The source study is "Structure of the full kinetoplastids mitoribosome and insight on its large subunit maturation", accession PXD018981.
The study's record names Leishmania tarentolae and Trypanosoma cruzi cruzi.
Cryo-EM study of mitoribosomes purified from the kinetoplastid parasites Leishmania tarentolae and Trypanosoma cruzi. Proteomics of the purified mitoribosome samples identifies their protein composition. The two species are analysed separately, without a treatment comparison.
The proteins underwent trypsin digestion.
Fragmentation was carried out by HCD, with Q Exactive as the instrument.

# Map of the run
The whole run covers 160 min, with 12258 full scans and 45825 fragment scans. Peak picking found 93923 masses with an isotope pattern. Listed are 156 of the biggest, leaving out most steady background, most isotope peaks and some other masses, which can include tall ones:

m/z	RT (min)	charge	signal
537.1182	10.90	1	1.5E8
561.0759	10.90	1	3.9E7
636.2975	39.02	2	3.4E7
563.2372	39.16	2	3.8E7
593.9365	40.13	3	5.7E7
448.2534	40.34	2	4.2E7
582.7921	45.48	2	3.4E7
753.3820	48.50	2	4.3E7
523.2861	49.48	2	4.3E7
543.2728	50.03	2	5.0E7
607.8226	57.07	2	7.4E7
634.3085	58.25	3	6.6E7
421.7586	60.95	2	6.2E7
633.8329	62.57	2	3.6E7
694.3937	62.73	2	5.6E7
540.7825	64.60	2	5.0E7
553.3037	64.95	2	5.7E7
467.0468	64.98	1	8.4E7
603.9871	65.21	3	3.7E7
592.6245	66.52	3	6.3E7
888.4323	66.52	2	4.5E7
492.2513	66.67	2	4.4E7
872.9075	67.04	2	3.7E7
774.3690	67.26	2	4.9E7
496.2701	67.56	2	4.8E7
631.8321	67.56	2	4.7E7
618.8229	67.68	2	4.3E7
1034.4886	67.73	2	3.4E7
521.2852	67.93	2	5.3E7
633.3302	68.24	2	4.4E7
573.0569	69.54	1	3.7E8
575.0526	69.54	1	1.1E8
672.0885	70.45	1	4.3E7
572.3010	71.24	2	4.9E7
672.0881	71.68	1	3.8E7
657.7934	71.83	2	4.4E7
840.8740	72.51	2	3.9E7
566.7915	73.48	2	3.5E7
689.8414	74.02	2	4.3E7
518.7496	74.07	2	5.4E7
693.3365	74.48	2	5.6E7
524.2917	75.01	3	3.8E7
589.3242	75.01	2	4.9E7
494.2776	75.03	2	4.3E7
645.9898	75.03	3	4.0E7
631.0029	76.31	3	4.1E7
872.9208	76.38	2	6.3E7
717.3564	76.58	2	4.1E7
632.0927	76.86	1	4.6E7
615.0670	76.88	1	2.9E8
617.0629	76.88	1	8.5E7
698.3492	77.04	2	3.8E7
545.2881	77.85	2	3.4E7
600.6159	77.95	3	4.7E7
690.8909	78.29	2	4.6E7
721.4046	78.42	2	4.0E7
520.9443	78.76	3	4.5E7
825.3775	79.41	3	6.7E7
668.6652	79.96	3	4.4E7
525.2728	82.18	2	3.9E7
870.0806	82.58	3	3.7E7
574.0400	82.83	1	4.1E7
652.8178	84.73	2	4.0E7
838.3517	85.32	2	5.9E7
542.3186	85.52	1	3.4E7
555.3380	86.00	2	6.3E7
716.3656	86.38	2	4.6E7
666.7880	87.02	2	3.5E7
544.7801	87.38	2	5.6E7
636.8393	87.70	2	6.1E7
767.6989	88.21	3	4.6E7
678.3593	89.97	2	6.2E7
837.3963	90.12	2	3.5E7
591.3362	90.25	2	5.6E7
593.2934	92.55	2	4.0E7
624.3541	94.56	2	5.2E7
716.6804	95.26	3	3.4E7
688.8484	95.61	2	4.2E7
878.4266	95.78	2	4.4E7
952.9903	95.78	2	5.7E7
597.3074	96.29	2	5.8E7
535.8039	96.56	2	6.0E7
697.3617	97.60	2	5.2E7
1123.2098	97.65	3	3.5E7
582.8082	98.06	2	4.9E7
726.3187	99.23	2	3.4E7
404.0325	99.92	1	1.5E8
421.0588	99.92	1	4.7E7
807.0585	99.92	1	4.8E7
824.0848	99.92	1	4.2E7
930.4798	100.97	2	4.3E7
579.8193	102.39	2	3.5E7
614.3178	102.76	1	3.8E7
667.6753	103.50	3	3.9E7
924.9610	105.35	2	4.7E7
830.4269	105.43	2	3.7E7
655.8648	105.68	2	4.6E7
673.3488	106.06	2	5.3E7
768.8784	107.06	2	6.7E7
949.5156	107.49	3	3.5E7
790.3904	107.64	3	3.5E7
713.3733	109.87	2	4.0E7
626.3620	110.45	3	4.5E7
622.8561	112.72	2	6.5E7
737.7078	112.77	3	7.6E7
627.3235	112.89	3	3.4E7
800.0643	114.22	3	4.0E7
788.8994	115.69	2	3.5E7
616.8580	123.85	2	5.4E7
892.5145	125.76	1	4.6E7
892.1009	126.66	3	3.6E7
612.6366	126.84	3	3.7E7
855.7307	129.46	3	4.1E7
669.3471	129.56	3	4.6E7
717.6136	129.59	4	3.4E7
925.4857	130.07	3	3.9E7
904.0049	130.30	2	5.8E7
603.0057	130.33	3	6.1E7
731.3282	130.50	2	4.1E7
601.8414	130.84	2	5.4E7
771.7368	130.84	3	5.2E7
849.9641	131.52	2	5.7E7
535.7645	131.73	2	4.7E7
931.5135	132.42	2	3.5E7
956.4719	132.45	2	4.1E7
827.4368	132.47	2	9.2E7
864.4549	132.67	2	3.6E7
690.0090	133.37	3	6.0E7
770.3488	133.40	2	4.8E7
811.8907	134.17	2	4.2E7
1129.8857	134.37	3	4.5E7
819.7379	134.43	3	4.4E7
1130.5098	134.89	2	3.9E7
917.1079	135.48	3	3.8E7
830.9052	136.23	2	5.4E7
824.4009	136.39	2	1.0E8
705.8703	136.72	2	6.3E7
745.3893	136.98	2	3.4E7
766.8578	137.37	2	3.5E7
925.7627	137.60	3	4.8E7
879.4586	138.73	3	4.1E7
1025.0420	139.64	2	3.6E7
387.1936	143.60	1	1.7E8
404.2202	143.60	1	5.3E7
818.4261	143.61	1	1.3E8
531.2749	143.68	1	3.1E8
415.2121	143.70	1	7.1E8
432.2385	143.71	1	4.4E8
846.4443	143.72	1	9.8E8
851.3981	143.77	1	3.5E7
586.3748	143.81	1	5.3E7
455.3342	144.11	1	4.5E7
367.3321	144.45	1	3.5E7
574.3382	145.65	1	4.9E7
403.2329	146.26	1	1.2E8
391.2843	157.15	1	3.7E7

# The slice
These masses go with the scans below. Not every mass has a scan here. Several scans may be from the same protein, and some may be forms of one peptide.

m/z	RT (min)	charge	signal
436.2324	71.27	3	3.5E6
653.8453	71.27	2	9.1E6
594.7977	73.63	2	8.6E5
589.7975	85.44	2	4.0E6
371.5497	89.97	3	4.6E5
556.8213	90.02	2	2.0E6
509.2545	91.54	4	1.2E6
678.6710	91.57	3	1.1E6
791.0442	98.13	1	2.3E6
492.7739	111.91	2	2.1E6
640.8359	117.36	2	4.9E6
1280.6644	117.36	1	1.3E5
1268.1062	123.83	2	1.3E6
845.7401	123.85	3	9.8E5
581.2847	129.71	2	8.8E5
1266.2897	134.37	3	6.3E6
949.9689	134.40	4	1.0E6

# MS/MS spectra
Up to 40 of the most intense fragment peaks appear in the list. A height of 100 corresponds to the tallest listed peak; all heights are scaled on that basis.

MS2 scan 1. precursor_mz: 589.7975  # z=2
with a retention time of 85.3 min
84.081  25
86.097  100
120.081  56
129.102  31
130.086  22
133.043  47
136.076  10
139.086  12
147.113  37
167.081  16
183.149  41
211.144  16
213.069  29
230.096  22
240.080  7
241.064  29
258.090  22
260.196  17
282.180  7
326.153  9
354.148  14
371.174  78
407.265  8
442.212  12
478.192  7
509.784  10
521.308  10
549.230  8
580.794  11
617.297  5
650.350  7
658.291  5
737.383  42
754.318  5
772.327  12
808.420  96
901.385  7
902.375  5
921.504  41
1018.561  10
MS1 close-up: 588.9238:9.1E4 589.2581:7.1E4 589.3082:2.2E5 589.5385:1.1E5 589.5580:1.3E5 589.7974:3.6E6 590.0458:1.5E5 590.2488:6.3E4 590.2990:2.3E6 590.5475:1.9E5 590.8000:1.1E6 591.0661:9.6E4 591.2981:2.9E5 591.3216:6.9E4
Peptide: C(cam)PIASENFLK
Assignment confidence: 99%
Lower-ranked matches: none
Assignments:
84.081  25 = imm. K-NH3
86.097  100 = imm. L/I
120.081  56 = imm. F
129.102  31 = y1-H2O+
130.086  22 = y1-NH3+
133.043  47 = a1+
136.076  10 = none
139.086  12 = none
147.113  37 = y1+
167.081  16 = none
183.149  41 = internal-PI-CO
211.144  16 = internal-PI
213.069  29 = none
230.096  22 = a2+
240.080  7 = b2-H2O+
241.064  29 = none
258.090  22 = b2+
260.196  17 = y2+
282.180  7 = internal-PIA
326.153  9 = none
354.148  14 = none
371.174  78 = b3+
407.265  8 = y3+
442.212  12 = b4+
478.192  7 = internal-SENF
509.784  10 = y9++
521.308  10 = y4+
549.230  8 = none
580.794  11 = p-H2O++
617.297  5 = none
650.350  7 = y5+
658.291  5 = b6+
737.383  42 = y6+
754.318  5 = b7-H2O+
772.327  12 = b7+
808.420  96 = y7+
901.385  7 = b8-H2O+
902.375  5 = b8-NH3+
921.504  41 = y8+
1018.561  10 = y9+

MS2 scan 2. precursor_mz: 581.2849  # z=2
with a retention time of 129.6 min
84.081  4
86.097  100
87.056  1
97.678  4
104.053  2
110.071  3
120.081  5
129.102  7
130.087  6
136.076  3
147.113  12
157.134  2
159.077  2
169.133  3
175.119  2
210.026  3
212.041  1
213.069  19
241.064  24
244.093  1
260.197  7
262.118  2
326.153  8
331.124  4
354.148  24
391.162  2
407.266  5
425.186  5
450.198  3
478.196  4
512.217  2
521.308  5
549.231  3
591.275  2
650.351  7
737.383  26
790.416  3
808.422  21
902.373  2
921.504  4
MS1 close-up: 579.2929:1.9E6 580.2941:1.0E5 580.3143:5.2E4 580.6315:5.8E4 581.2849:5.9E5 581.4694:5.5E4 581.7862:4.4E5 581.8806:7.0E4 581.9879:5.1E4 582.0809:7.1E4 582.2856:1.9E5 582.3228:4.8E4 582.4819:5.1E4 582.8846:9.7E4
Relative to scan 1, the neutral mass is about 17.03 Da lighter. The peaks in common include that scan's y1+, y2+, y3+, y4+, y5+, y6+, y7+ and y8+. Moved by the same mass: that scan's b2+ to 241.064, b3+ to 354.148, b4+ to 425.186.
Peptide: C(pyrocam)PIASENFLK
Assignment confidence: 75%
Lower-ranked matches: something else 25%
Assignments:
84.081  4 = imm. K-NH3
86.097  100 = imm. L/I
87.056  1 = imm. N
97.678  4 = none
104.053  2 = none
110.071  3 = none
120.081  5 = imm. F
129.102  7 = y1-H2O+
130.087  6 = y1-NH3+
136.076  3 = none
147.113  12 = y1+
157.134  2 = none
159.077  2 = internal-AS
169.133  3 = none
175.119  2 = none
210.026  3 = none
212.041  1 = none
213.069  19 = a2+
241.064  24 = b2+
244.093  1 = internal-EN
260.197  7 = y2+
262.118  2 = internal-NF
326.153  8 = a3+
331.124  4 = internal-SEN
354.148  24 = b3+
391.162  2 = internal-ENF
407.266  5 = y3+
425.186  5 = b4+
450.198  3 = none
478.196  4 = internal-SENF
512.217  2 = b5+
521.308  5 = y4+
549.231  3 = none
591.275  2 = none
650.351  7 = y5+
737.383  26 = y6+
790.416  3 = y7-H2O+
808.422  21 = y7+
902.373  2 = b8+
921.504  4 = y8+

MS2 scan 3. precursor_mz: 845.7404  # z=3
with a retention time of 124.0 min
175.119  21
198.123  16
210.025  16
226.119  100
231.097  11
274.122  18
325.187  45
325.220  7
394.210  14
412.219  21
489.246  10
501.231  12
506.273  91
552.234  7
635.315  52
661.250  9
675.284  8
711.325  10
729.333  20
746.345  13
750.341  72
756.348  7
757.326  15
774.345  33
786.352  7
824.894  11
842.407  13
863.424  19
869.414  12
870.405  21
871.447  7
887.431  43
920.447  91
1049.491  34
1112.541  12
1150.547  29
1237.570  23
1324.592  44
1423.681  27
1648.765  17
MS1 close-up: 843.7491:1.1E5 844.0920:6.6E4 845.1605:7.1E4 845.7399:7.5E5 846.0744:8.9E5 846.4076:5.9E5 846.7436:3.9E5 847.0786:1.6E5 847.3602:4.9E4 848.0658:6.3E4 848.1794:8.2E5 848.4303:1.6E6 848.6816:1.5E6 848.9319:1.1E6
Peptide: LC(cam)TGENVLPQVSSTEGIDEPSFR
Assignment confidence: 99%
Lower-ranked matches: none
Assignments:
175.119  21 = y1+
198.123  16 = internal-PQ-CO
210.025  16 = none
226.119  100 = internal-PQ
231.097  11 = internal-TE
274.122  18 = b2+
325.187  45 = internal-PQV
325.220  7 = none
394.210  14 = none
412.219  21 = internal-PQVS
489.246  10 = y4-NH3+
501.231  12 = none
506.273  91 = y4+
552.234  7 = none
635.315  52 = y5+
661.250  9 = none
675.284  8 = none
711.325  10 = none
729.333  20 = none
746.345  13 = a7+
750.341  72 = y6+
756.348  7 = none
757.326  15 = none
774.345  33 = b7+
786.352  7 = none
824.894  11 = y15++
842.407  13 = none
863.424  19 = y7+
869.414  12 = b8-H2O+
870.405  21 = b8-NH3+
871.447  7 = none
887.431  43 = b8+
920.447  91 = y8+
1049.491  34 = y9+
1112.541  12 = b10+
1150.547  29 = y10+
1237.570  23 = y11+
1324.592  44 = y12+
1423.681  27 = y13+
1648.765  17 = none

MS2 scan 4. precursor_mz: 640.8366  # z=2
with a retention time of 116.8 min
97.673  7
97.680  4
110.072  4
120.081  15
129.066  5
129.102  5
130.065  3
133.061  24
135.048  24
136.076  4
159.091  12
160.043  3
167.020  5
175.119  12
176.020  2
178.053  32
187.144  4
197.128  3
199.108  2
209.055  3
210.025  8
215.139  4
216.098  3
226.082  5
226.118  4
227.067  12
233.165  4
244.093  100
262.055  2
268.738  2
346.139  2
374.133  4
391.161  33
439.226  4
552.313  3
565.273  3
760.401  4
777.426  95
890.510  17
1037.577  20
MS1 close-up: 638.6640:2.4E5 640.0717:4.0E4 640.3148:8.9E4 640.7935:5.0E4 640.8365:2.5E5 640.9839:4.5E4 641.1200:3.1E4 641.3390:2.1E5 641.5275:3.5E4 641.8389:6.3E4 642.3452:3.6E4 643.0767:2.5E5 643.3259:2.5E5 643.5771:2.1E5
Peptide: DQFLPQLTYR
Assignment confidence: 99%
Lower-ranked matches: none
Assignments:
97.673  7 = none
97.680  4 = none
110.072  4 = none
120.081  15 = imm. F
129.066  5 = none
129.102  5 = none
130.065  3 = none
133.061  24 = none
135.048  24 = none
136.076  4 = imm. Y
159.091  12 = none
160.043  3 = none
167.020  5 = none
175.119  12 = y1+
176.020  2 = none
178.053  32 = none
187.144  4 = internal-LT-CO
197.128  3 = internal-LT-H2O
199.108  2 = none
209.055  3 = none
210.025  8 = none
215.139  4 = internal-LT
216.098  3 = a2+
226.082  5 = b2-H2O+
226.118  4 = internal-PQ
227.067  12 = b2-NH3+
233.165  4 = none
244.093  100 = b2+
262.055  2 = none
268.738  2 = none
346.139  2 = none
374.133  4 = b3-NH3+
391.161  33 = b3+
439.226  4 = y3+
552.313  3 = y4+
565.273  3 = none
760.401  4 = y6-NH3+
777.426  95 = y6+
890.510  17 = y7+
1037.577  20 = y8+

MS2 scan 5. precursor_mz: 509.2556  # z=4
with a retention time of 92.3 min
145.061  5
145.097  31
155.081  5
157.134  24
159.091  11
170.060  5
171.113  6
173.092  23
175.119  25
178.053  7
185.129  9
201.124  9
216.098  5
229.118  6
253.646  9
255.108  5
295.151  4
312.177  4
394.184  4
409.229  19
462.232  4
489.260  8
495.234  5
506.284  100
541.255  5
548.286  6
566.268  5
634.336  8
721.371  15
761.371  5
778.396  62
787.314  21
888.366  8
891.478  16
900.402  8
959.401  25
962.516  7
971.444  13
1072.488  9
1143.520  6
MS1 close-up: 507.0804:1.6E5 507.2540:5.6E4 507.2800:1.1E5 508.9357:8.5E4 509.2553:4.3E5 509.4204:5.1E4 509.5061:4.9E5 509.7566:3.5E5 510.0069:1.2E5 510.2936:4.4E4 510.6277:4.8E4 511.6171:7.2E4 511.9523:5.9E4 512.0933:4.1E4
Peptide: ATGAGHAFMDIAIGSQPPHR
Assignment confidence: 99%
Lower-ranked matches: none
Assignments:
145.061  5 = internal-GS
145.097  31 = a2+
155.081  5 = b2-H2O+
157.134  24 = internal-IA-CO
159.091  11 = none
170.060  5 = none
171.113  6 = internal-IG
173.092  23 = b2+
175.119  25 = y1+
178.053  7 = none
185.129  9 = internal-IA
201.124  9 = internal-DI-CO
216.098  5 = internal-SQ
229.118  6 = internal-DI
253.646  9 = y4++
255.108  5 = none
295.151  4 = y2-NH3+
312.177  4 = y2+
394.184  4 = none
409.229  19 = y3+
462.232  4 = none
489.260  8 = y4-NH3+
495.234  5 = b6+
506.284  100 = y4+
541.255  5 = none
548.286  6 = none
566.268  5 = b7+
634.336  8 = y5+
721.371  15 = y6+
761.371  5 = y7-NH3+
778.396  62 = y7+
787.314  21 = none
888.366  8 = none
891.478  16 = y8+
900.402  8 = none
959.401  25 = b10+
962.516  7 = y9+
971.444  13 = none
1072.488  9 = b11+
1143.520  6 = b12+

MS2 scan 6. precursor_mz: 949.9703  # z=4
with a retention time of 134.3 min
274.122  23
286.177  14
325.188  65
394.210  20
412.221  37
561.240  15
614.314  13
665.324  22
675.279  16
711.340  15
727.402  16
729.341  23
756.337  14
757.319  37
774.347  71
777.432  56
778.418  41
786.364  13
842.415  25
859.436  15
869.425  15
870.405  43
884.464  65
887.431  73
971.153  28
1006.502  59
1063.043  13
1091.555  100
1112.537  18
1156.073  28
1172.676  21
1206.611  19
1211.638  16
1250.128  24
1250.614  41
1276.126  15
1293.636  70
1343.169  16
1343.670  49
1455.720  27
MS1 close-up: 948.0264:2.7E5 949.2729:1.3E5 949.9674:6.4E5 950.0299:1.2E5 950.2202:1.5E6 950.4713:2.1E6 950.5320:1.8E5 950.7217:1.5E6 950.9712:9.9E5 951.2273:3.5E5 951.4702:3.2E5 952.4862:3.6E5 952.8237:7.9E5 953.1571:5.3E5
Against scan 3, the neutral mass is about 1261.65 Da heavier. Recurring here: scan 3's b2+, b7+, b8+ and b10+. Shifted by that mass, divided by the ion's charge: that scan's y15++ to 1455.720 (y25++ here).
Peptide: LC(cam)TGENVLPQVSSTEGIDEPSFRDQFLPQLTYR
Assignment confidence: 90%
Lower-ranked matches: none
Assignments:
274.122  23 = b2+
286.177  14 = none
325.188  65 = internal-PQV
394.210  20 = none
412.221  37 = internal-PQVS
561.240  15 = b5+
614.314  13 = none
665.324  22 = none
675.279  16 = b6+
711.340  15 = none
727.402  16 = none
729.341  23 = none
756.337  14 = b7-H2O+
757.319  37 = b7-NH3+
774.347  71 = b7+
777.432  56 = y6+
778.418  41 = none
786.364  13 = none
842.415  25 = none
859.436  15 = a8+
869.425  15 = b8-H2O+
870.405  43 = b8-NH3+
884.464  65 = y14++
887.431  73 = b8+
971.153  28 = none
1006.502  59 = y16++
1063.043  13 = y17++
1091.555  100 = y18++
1112.537  18 = b10+
1156.073  28 = y19++
1172.676  21 = none
1206.611  19 = y20++
1211.638  16 = none
1250.128  24 = y21++
1250.614  41 = none
1276.126  15 = none
1293.636  70 = y22++
1343.169  16 = y23++
1343.670  49 = none
1455.720  27 = y25++

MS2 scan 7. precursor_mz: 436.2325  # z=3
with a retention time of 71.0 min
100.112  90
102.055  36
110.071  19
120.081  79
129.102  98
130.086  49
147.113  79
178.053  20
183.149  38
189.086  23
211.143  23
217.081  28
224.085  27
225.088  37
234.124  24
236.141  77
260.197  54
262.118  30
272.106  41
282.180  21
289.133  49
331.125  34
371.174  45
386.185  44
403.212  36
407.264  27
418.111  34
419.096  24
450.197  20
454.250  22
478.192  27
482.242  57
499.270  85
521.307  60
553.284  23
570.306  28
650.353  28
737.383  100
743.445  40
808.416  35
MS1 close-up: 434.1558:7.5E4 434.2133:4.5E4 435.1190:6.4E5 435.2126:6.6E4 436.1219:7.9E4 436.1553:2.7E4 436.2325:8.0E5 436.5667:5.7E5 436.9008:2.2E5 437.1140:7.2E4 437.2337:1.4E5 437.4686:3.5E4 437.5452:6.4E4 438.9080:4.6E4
Relative to scan 1, the neutral mass is about 128.10 Da heavier. Recurring here: scan 1's y1+, y2+, y3+, y4+, y5+, y6+ and y7+. Shifted by that mass: that scan's b2+ to 386.185 (b3+ here), b3+ to 499.270 (b4+ here), b4+ to 570.306 (b5+ here).
Peptide: KC(cam)PIASENFLK
Assignment confidence: 99%
Lower-ranked matches: none
Assignments:
100.112  90 = none
102.055  36 = imm. E
110.071  19 = none
120.081  79 = imm. F
129.102  98 = y1-H2O+
130.086  49 = y1-NH3+
147.113  79 = y1+
178.053  20 = none
183.149  38 = internal-PI-CO
189.086  23 = internal-SE-CO
211.143  23 = internal-PI
217.081  28 = internal-SE
224.085  27 = none
225.088  37 = none
234.124  24 = internal-NF-CO
236.141  77 = none
260.197  54 = y2+
262.118  30 = internal-NF
272.106  41 = b2-NH3+
282.180  21 = internal-PIA
289.133  49 = b2+
331.125  34 = internal-SEN
371.174  45 = internal-C(cam)PI
386.185  44 = b3+
403.212  36 = none
407.264  27 = y3+
418.111  34 = none
419.096  24 = none
450.197  20 = none
454.250  22 = none
478.192  27 = internal-SENF
482.242  57 = b4-NH3+
499.270  85 = b4+
521.307  60 = y4+
553.284  23 = b5-NH3+
570.306  28 = b5+
650.353  28 = y5+
737.383  100 = y6+
743.445  40 = none
808.416  35 = y7+

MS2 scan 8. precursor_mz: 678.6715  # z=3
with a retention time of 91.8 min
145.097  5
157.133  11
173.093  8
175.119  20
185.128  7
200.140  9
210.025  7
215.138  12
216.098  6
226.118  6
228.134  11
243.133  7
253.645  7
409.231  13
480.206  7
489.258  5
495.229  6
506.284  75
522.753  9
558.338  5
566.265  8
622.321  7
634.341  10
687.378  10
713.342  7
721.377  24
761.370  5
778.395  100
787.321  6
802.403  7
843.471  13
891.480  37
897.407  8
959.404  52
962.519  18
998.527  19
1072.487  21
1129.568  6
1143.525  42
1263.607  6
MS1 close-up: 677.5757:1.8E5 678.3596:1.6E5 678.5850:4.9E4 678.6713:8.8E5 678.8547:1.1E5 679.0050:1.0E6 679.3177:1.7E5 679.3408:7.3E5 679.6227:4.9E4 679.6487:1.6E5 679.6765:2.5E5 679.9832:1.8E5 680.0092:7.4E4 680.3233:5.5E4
The same neutral mass as scan 5, in a different charge state and at about the same time. The peaks in common include scan 5's y3+, y4+, y4++, y5+, y6+, y7+, y8+ and y9+.
Peptide: ATGAGHAFMDIAIGSQPPHR
Assignment confidence: 99%
Lower-ranked matches: none
Assignments:
145.097  5 = a2+
157.133  11 = internal-IA-CO
173.093  8 = b2+
175.119  20 = y1+
185.128  7 = internal-IA
200.140  9 = none
210.025  7 = none
215.138  12 = none
216.098  6 = internal-SQ
226.118  6 = internal-QP
228.134  11 = none
243.133  7 = none
253.645  7 = y4++
409.231  13 = y3+
480.206  7 = b10++
489.258  5 = y4-NH3+
495.229  6 = b6+
506.284  75 = y4+
522.753  9 = none
558.338  5 = none
566.265  8 = b7+
622.321  7 = none
634.341  10 = y5+
687.378  10 = none
713.342  7 = b8+
721.377  24 = y6+
761.370  5 = y7-NH3+
778.395  100 = y7+
787.321  6 = none
802.403  7 = none
843.471  13 = none
891.480  37 = y8+
897.407  8 = none
959.404  52 = b10+
962.519  18 = y9+
998.527  19 = none
1072.487  21 = b11+
1129.568  6 = none
1143.525  42 = b12+
1263.607  6 = none

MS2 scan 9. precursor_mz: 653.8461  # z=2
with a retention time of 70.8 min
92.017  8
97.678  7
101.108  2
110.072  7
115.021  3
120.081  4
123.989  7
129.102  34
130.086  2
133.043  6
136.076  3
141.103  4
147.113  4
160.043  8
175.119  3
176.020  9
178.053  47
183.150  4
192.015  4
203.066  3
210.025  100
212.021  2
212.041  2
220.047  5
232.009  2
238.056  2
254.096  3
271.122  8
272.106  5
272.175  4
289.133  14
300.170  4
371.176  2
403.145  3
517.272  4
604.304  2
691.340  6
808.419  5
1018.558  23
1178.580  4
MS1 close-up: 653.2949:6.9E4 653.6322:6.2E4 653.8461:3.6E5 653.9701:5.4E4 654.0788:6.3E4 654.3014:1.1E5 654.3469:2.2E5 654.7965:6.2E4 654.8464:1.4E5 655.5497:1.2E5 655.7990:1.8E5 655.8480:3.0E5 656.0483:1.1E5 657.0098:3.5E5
The same neutral mass as scan 7, in a different charge state and at about the same time. Recurring here: that scan's b2+, y1+ and y7+.
Peptide: KC(cam)PIASENFLK
Assignment confidence: 90%
Lower-ranked matches: none
Assignments:
92.017  8 = none
97.678  7 = none
101.108  2 = a1+
110.072  7 = none
115.021  3 = none
120.081  4 = imm. F
123.989  7 = none
129.102  34 = y1-H2O+
130.086  2 = y1-NH3+
133.043  6 = imm. C(cam)
136.076  3 = none
141.103  4 = none
147.113  4 = y1+
160.043  8 = none
175.119  3 = none
176.020  9 = none
178.053  47 = none
183.150  4 = none
192.015  4 = none
203.066  3 = none
210.025  100 = none
212.021  2 = none
212.041  2 = none
220.047  5 = none
232.009  2 = none
238.056  2 = none
254.096  3 = none
271.122  8 = b2-H2O+
272.106  5 = b2-NH3+
272.175  4 = none
289.133  14 = b2+
300.170  4 = none
371.176  2 = none
403.145  3 = none
517.272  4 = none
604.304  2 = none
691.340  6 = none
808.419  5 = y7+
1018.558  23 = y9+
1178.580  4 = y10+

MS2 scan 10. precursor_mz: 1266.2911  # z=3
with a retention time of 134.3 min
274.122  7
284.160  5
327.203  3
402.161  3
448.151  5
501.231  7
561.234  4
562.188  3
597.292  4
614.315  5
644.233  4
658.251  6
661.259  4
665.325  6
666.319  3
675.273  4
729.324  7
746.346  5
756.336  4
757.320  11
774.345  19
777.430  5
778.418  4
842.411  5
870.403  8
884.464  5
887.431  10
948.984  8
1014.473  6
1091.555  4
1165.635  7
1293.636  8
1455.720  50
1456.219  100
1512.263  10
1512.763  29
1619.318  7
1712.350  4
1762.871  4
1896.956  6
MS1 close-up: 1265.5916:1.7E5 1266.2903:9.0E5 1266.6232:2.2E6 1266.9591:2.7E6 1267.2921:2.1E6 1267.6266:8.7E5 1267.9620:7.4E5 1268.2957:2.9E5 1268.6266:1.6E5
The same neutral mass as scan 6, in a different charge state and at about the same time. Shared peaks include scan 6's b6+, b7+, b8+, y6+, y14++, y18++, y22++ and y25++.
Peptide: LC(cam)TGENVLPQVSSTEGIDEPSFRDQFLPQLTYR
Assignment confidence: 90%
Lower-ranked matches: none
Assignments:
274.122  7 = b2+
284.160  5 = none
327.203  3 = internal-NVL
402.161  3 = internal-TGEN
448.151  5 = internal-C(cam)TGE
501.231  7 = none
561.234  4 = b5+
562.188  3 = none
597.292  4 = none
614.315  5 = none
644.233  4 = none
658.251  6 = b6-NH3+
661.259  4 = none
665.325  6 = none
666.319  3 = none
675.273  4 = b6+
729.324  7 = none
746.346  5 = a7+
756.336  4 = b7-H2O+
757.320  11 = b7-NH3+
774.345  19 = b7+
777.430  5 = y6+
778.418  4 = none
842.411  5 = none
870.403  8 = b8-NH3+
884.464  5 = y14++
887.431  10 = b8+
948.984  8 = y15++
1014.473  6 = none
1091.555  4 = y18++
1165.635  7 = y9+
1293.636  8 = y22++
1455.720  50 = y25++
1456.219  100 = y25++ iso1
1512.263  10 = y26++
1512.763  29 = y26++ iso1
1619.318  7 = none
1712.350  4 = none
1762.871  4 = none
1896.956  6 = y15+

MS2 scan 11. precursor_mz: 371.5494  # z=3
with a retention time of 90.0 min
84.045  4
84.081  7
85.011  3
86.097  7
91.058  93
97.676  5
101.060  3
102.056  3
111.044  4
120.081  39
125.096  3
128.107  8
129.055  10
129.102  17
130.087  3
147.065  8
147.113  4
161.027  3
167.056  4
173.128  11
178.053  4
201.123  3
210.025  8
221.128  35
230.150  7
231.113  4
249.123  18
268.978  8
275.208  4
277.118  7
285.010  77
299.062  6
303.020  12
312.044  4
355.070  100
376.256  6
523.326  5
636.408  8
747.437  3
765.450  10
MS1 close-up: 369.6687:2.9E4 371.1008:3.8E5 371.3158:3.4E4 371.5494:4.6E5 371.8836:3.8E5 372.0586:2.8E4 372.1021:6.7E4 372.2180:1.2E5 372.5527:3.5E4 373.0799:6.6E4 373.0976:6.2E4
Peptide: VTFELFTKK
Assignment confidence: 99%
Lower-ranked matches: none
Assignments:
84.045  4 = imm. E-H2O
84.081  7 = imm. K-NH3
85.011  3 = none
86.097  7 = imm. L/I
91.058  93 = none
97.676  5 = none
101.060  3 = none
102.056  3 = imm. E
111.044  4 = none
120.081  39 = imm. F
125.096  3 = none
128.107  8 = none
129.055  10 = none
129.102  17 = y1-H2O+
130.087  3 = y1-NH3+
147.065  8 = none
147.113  4 = y1+
161.027  3 = none
167.056  4 = none
173.128  11 = a2+
178.053  4 = none
201.123  3 = b2+
210.025  8 = none
221.128  35 = none
230.150  7 = none
231.113  4 = none
249.123  18 = none
268.978  8 = none
275.208  4 = y2+
277.118  7 = none
285.010  77 = none
299.062  6 = none
303.020  12 = none
312.044  4 = none
355.070  100 = none
376.256  6 = y3+
523.326  5 = y4+
636.408  8 = y5+
747.437  3 = y6-H2O+
765.450  10 = y6+

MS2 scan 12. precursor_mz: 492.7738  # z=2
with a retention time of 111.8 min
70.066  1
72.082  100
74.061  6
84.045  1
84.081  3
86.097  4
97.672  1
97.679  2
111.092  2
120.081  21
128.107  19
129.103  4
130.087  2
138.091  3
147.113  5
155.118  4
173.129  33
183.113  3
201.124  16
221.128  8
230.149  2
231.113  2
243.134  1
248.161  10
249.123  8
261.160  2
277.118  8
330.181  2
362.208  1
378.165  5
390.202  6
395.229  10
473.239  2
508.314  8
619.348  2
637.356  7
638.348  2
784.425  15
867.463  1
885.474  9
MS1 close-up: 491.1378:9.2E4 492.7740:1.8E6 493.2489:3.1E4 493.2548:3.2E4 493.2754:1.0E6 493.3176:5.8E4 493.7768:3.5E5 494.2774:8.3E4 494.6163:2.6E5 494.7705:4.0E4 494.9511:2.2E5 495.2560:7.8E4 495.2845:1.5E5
Against scan 11, this peptide measures about 128.09 Da lighter. Shared peaks include scan 11's b2+ and y1+. Moved by the same mass: scan 11's y3+ to 248.161 (y2+ here), y4+ to 395.229 (y3+ here), y5+ to 508.314 (y4+ here), y6+ to 637.356 (y5+ here).
Peptide: VTFELFTK
Assignment confidence: 99%
Lower-ranked matches: none
Assignments:
70.066  1 = none
72.082  100 = imm. V
74.061  6 = imm. T
84.045  1 = imm. E-H2O
84.081  3 = imm. K-NH3
86.097  4 = imm. L/I
97.672  1 = none
97.679  2 = none
111.092  2 = none
120.081  21 = imm. F
128.107  19 = none
129.103  4 = y1-H2O+
130.087  2 = y1-NH3+
138.091  3 = none
147.113  5 = y1+
155.118  4 = none
173.129  33 = a2+
183.113  3 = b2-H2O+
201.124  16 = b2+
221.128  8 = internal-TF-CO
230.149  2 = y2-H2O+
231.113  2 = internal-TF-H2O
243.134  1 = internal-EL
248.161  10 = y2+
249.123  8 = internal-TF
261.160  2 = internal-LF
277.118  8 = internal-FE
330.181  2 = b3-H2O+
362.208  1 = internal-LFT
378.165  5 = internal-TFE
390.202  6 = internal-FEL
395.229  10 = y3+
473.239  2 = none
508.314  8 = y4+
619.348  2 = y5-H2O+
637.356  7 = y5+
638.348  2 = none
784.425  15 = y6+
867.463  1 = y7-H2O+
885.474  9 = y7+

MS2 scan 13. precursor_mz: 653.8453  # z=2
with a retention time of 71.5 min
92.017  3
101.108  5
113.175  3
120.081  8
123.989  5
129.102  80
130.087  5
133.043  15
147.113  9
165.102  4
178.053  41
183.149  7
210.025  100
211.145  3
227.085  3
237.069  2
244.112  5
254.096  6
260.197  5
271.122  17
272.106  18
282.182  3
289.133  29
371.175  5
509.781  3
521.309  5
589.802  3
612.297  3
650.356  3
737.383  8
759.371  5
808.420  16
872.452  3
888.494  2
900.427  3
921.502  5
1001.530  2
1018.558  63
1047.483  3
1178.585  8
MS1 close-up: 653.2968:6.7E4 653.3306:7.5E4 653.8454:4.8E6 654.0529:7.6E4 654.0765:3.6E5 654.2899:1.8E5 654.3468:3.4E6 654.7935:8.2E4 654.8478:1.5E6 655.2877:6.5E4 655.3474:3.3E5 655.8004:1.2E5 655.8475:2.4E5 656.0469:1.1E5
The same neutral mass as scan 7, in a different charge state. Recurring here: that scan's b2+, y1+, y2+, y4+, y5+, y6+ and y7+.
Peptide: KC(cam)PIASENFLK
Assignment confidence: 99%
Lower-ranked matches: none
Assignments:
92.017  3 = none
101.108  5 = a1+
113.175  3 = none
120.081  8 = imm. F
123.989  5 = none
129.102  80 = y1-H2O+
130.087  5 = y1-NH3+
133.043  15 = imm. C(cam)
147.113  9 = y1+
165.102  4 = none
178.053  41 = none
183.149  7 = internal-PI-CO
210.025  100 = none
211.145  3 = internal-PI
227.085  3 = none
237.069  2 = none
244.112  5 = none
254.096  6 = none
260.197  5 = y2+
271.122  17 = b2-H2O+
272.106  18 = b2-NH3+
282.182  3 = internal-PIA
289.133  29 = b2+
371.175  5 = internal-C(cam)PI
509.781  3 = y9++
521.309  5 = y4+
589.802  3 = y10++
612.297  3 = internal-PIASEN
650.356  3 = y5+
737.383  8 = y6+
759.371  5 = none
808.420  16 = y7+
872.452  3 = none
888.494  2 = none
900.427  3 = b8+
921.502  5 = y8+
1001.530  2 = y9-NH3+
1018.558  63 = y9+
1047.483  3 = b9+
1178.585  8 = y10+

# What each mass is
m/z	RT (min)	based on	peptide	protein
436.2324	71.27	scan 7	KC(cam)PIASENFLK	Cyclophilin-like protein (A0A640KWL3)
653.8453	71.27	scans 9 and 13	KC(cam)PIASENFLK	Cyclophilin-like protein (A0A640KWL3)
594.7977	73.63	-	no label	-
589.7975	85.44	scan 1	C(cam)PIASENFLK	Cyclophilin-like protein (A0A640KWL3)
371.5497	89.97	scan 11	VTFELFTKK	Cyclophilin-like protein (A0A640KWL3)
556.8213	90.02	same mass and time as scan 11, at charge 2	VTFELFTKK	Cyclophilin-like protein (A0A640KWL3)
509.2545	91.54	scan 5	ATGAGHAFMDIAIGSQPPHR	Cyclophilin-like protein (A0A640KWL3)
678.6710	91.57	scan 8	ATGAGHAFMDIAIGSQPPHR	Cyclophilin-like protein (A0A640KWL3)
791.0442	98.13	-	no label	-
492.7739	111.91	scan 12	VTFELFTK	Cyclophilin-like protein (A0A640KWL3)
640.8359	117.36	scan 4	DQFLPQLTYR	Cyclophilin-like protein (A0A640KWL3)
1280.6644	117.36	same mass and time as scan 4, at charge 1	DQFLPQLTYR	Cyclophilin-like protein (A0A640KWL3)
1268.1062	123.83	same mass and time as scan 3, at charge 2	LC(cam)TGENVLPQVSSTEGIDEPSFR	Cyclophilin-like protein (A0A640KWL3)
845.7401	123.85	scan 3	LC(cam)TGENVLPQVSSTEGIDEPSFR	Cyclophilin-like protein (A0A640KWL3)
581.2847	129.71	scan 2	C(pyrocam)PIASENFLK (uncertain)	Cyclophilin-like protein (A0A640KWL3), if the peptide is right
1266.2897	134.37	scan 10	LC(cam)TGENVLPQVSSTEGIDEPSFRDQFLPQLTYR	Cyclophilin-like protein (A0A640KWL3)
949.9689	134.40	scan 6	LC(cam)TGENVLPQVSSTEGIDEPSFRDQFLPQLTYR	Cyclophilin-like protein (A0A640KWL3)

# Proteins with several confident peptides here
- Scans 1, 3, 4, 5, 6, 7, 8, 9, 10, 11, 12 and 13: 8 peptides of Cyclophilin-like protein (LtaPh_3632100, A0A640KWL3). These scans cover residues 129-200 of its 319 residues. Scan 2 may belong here too.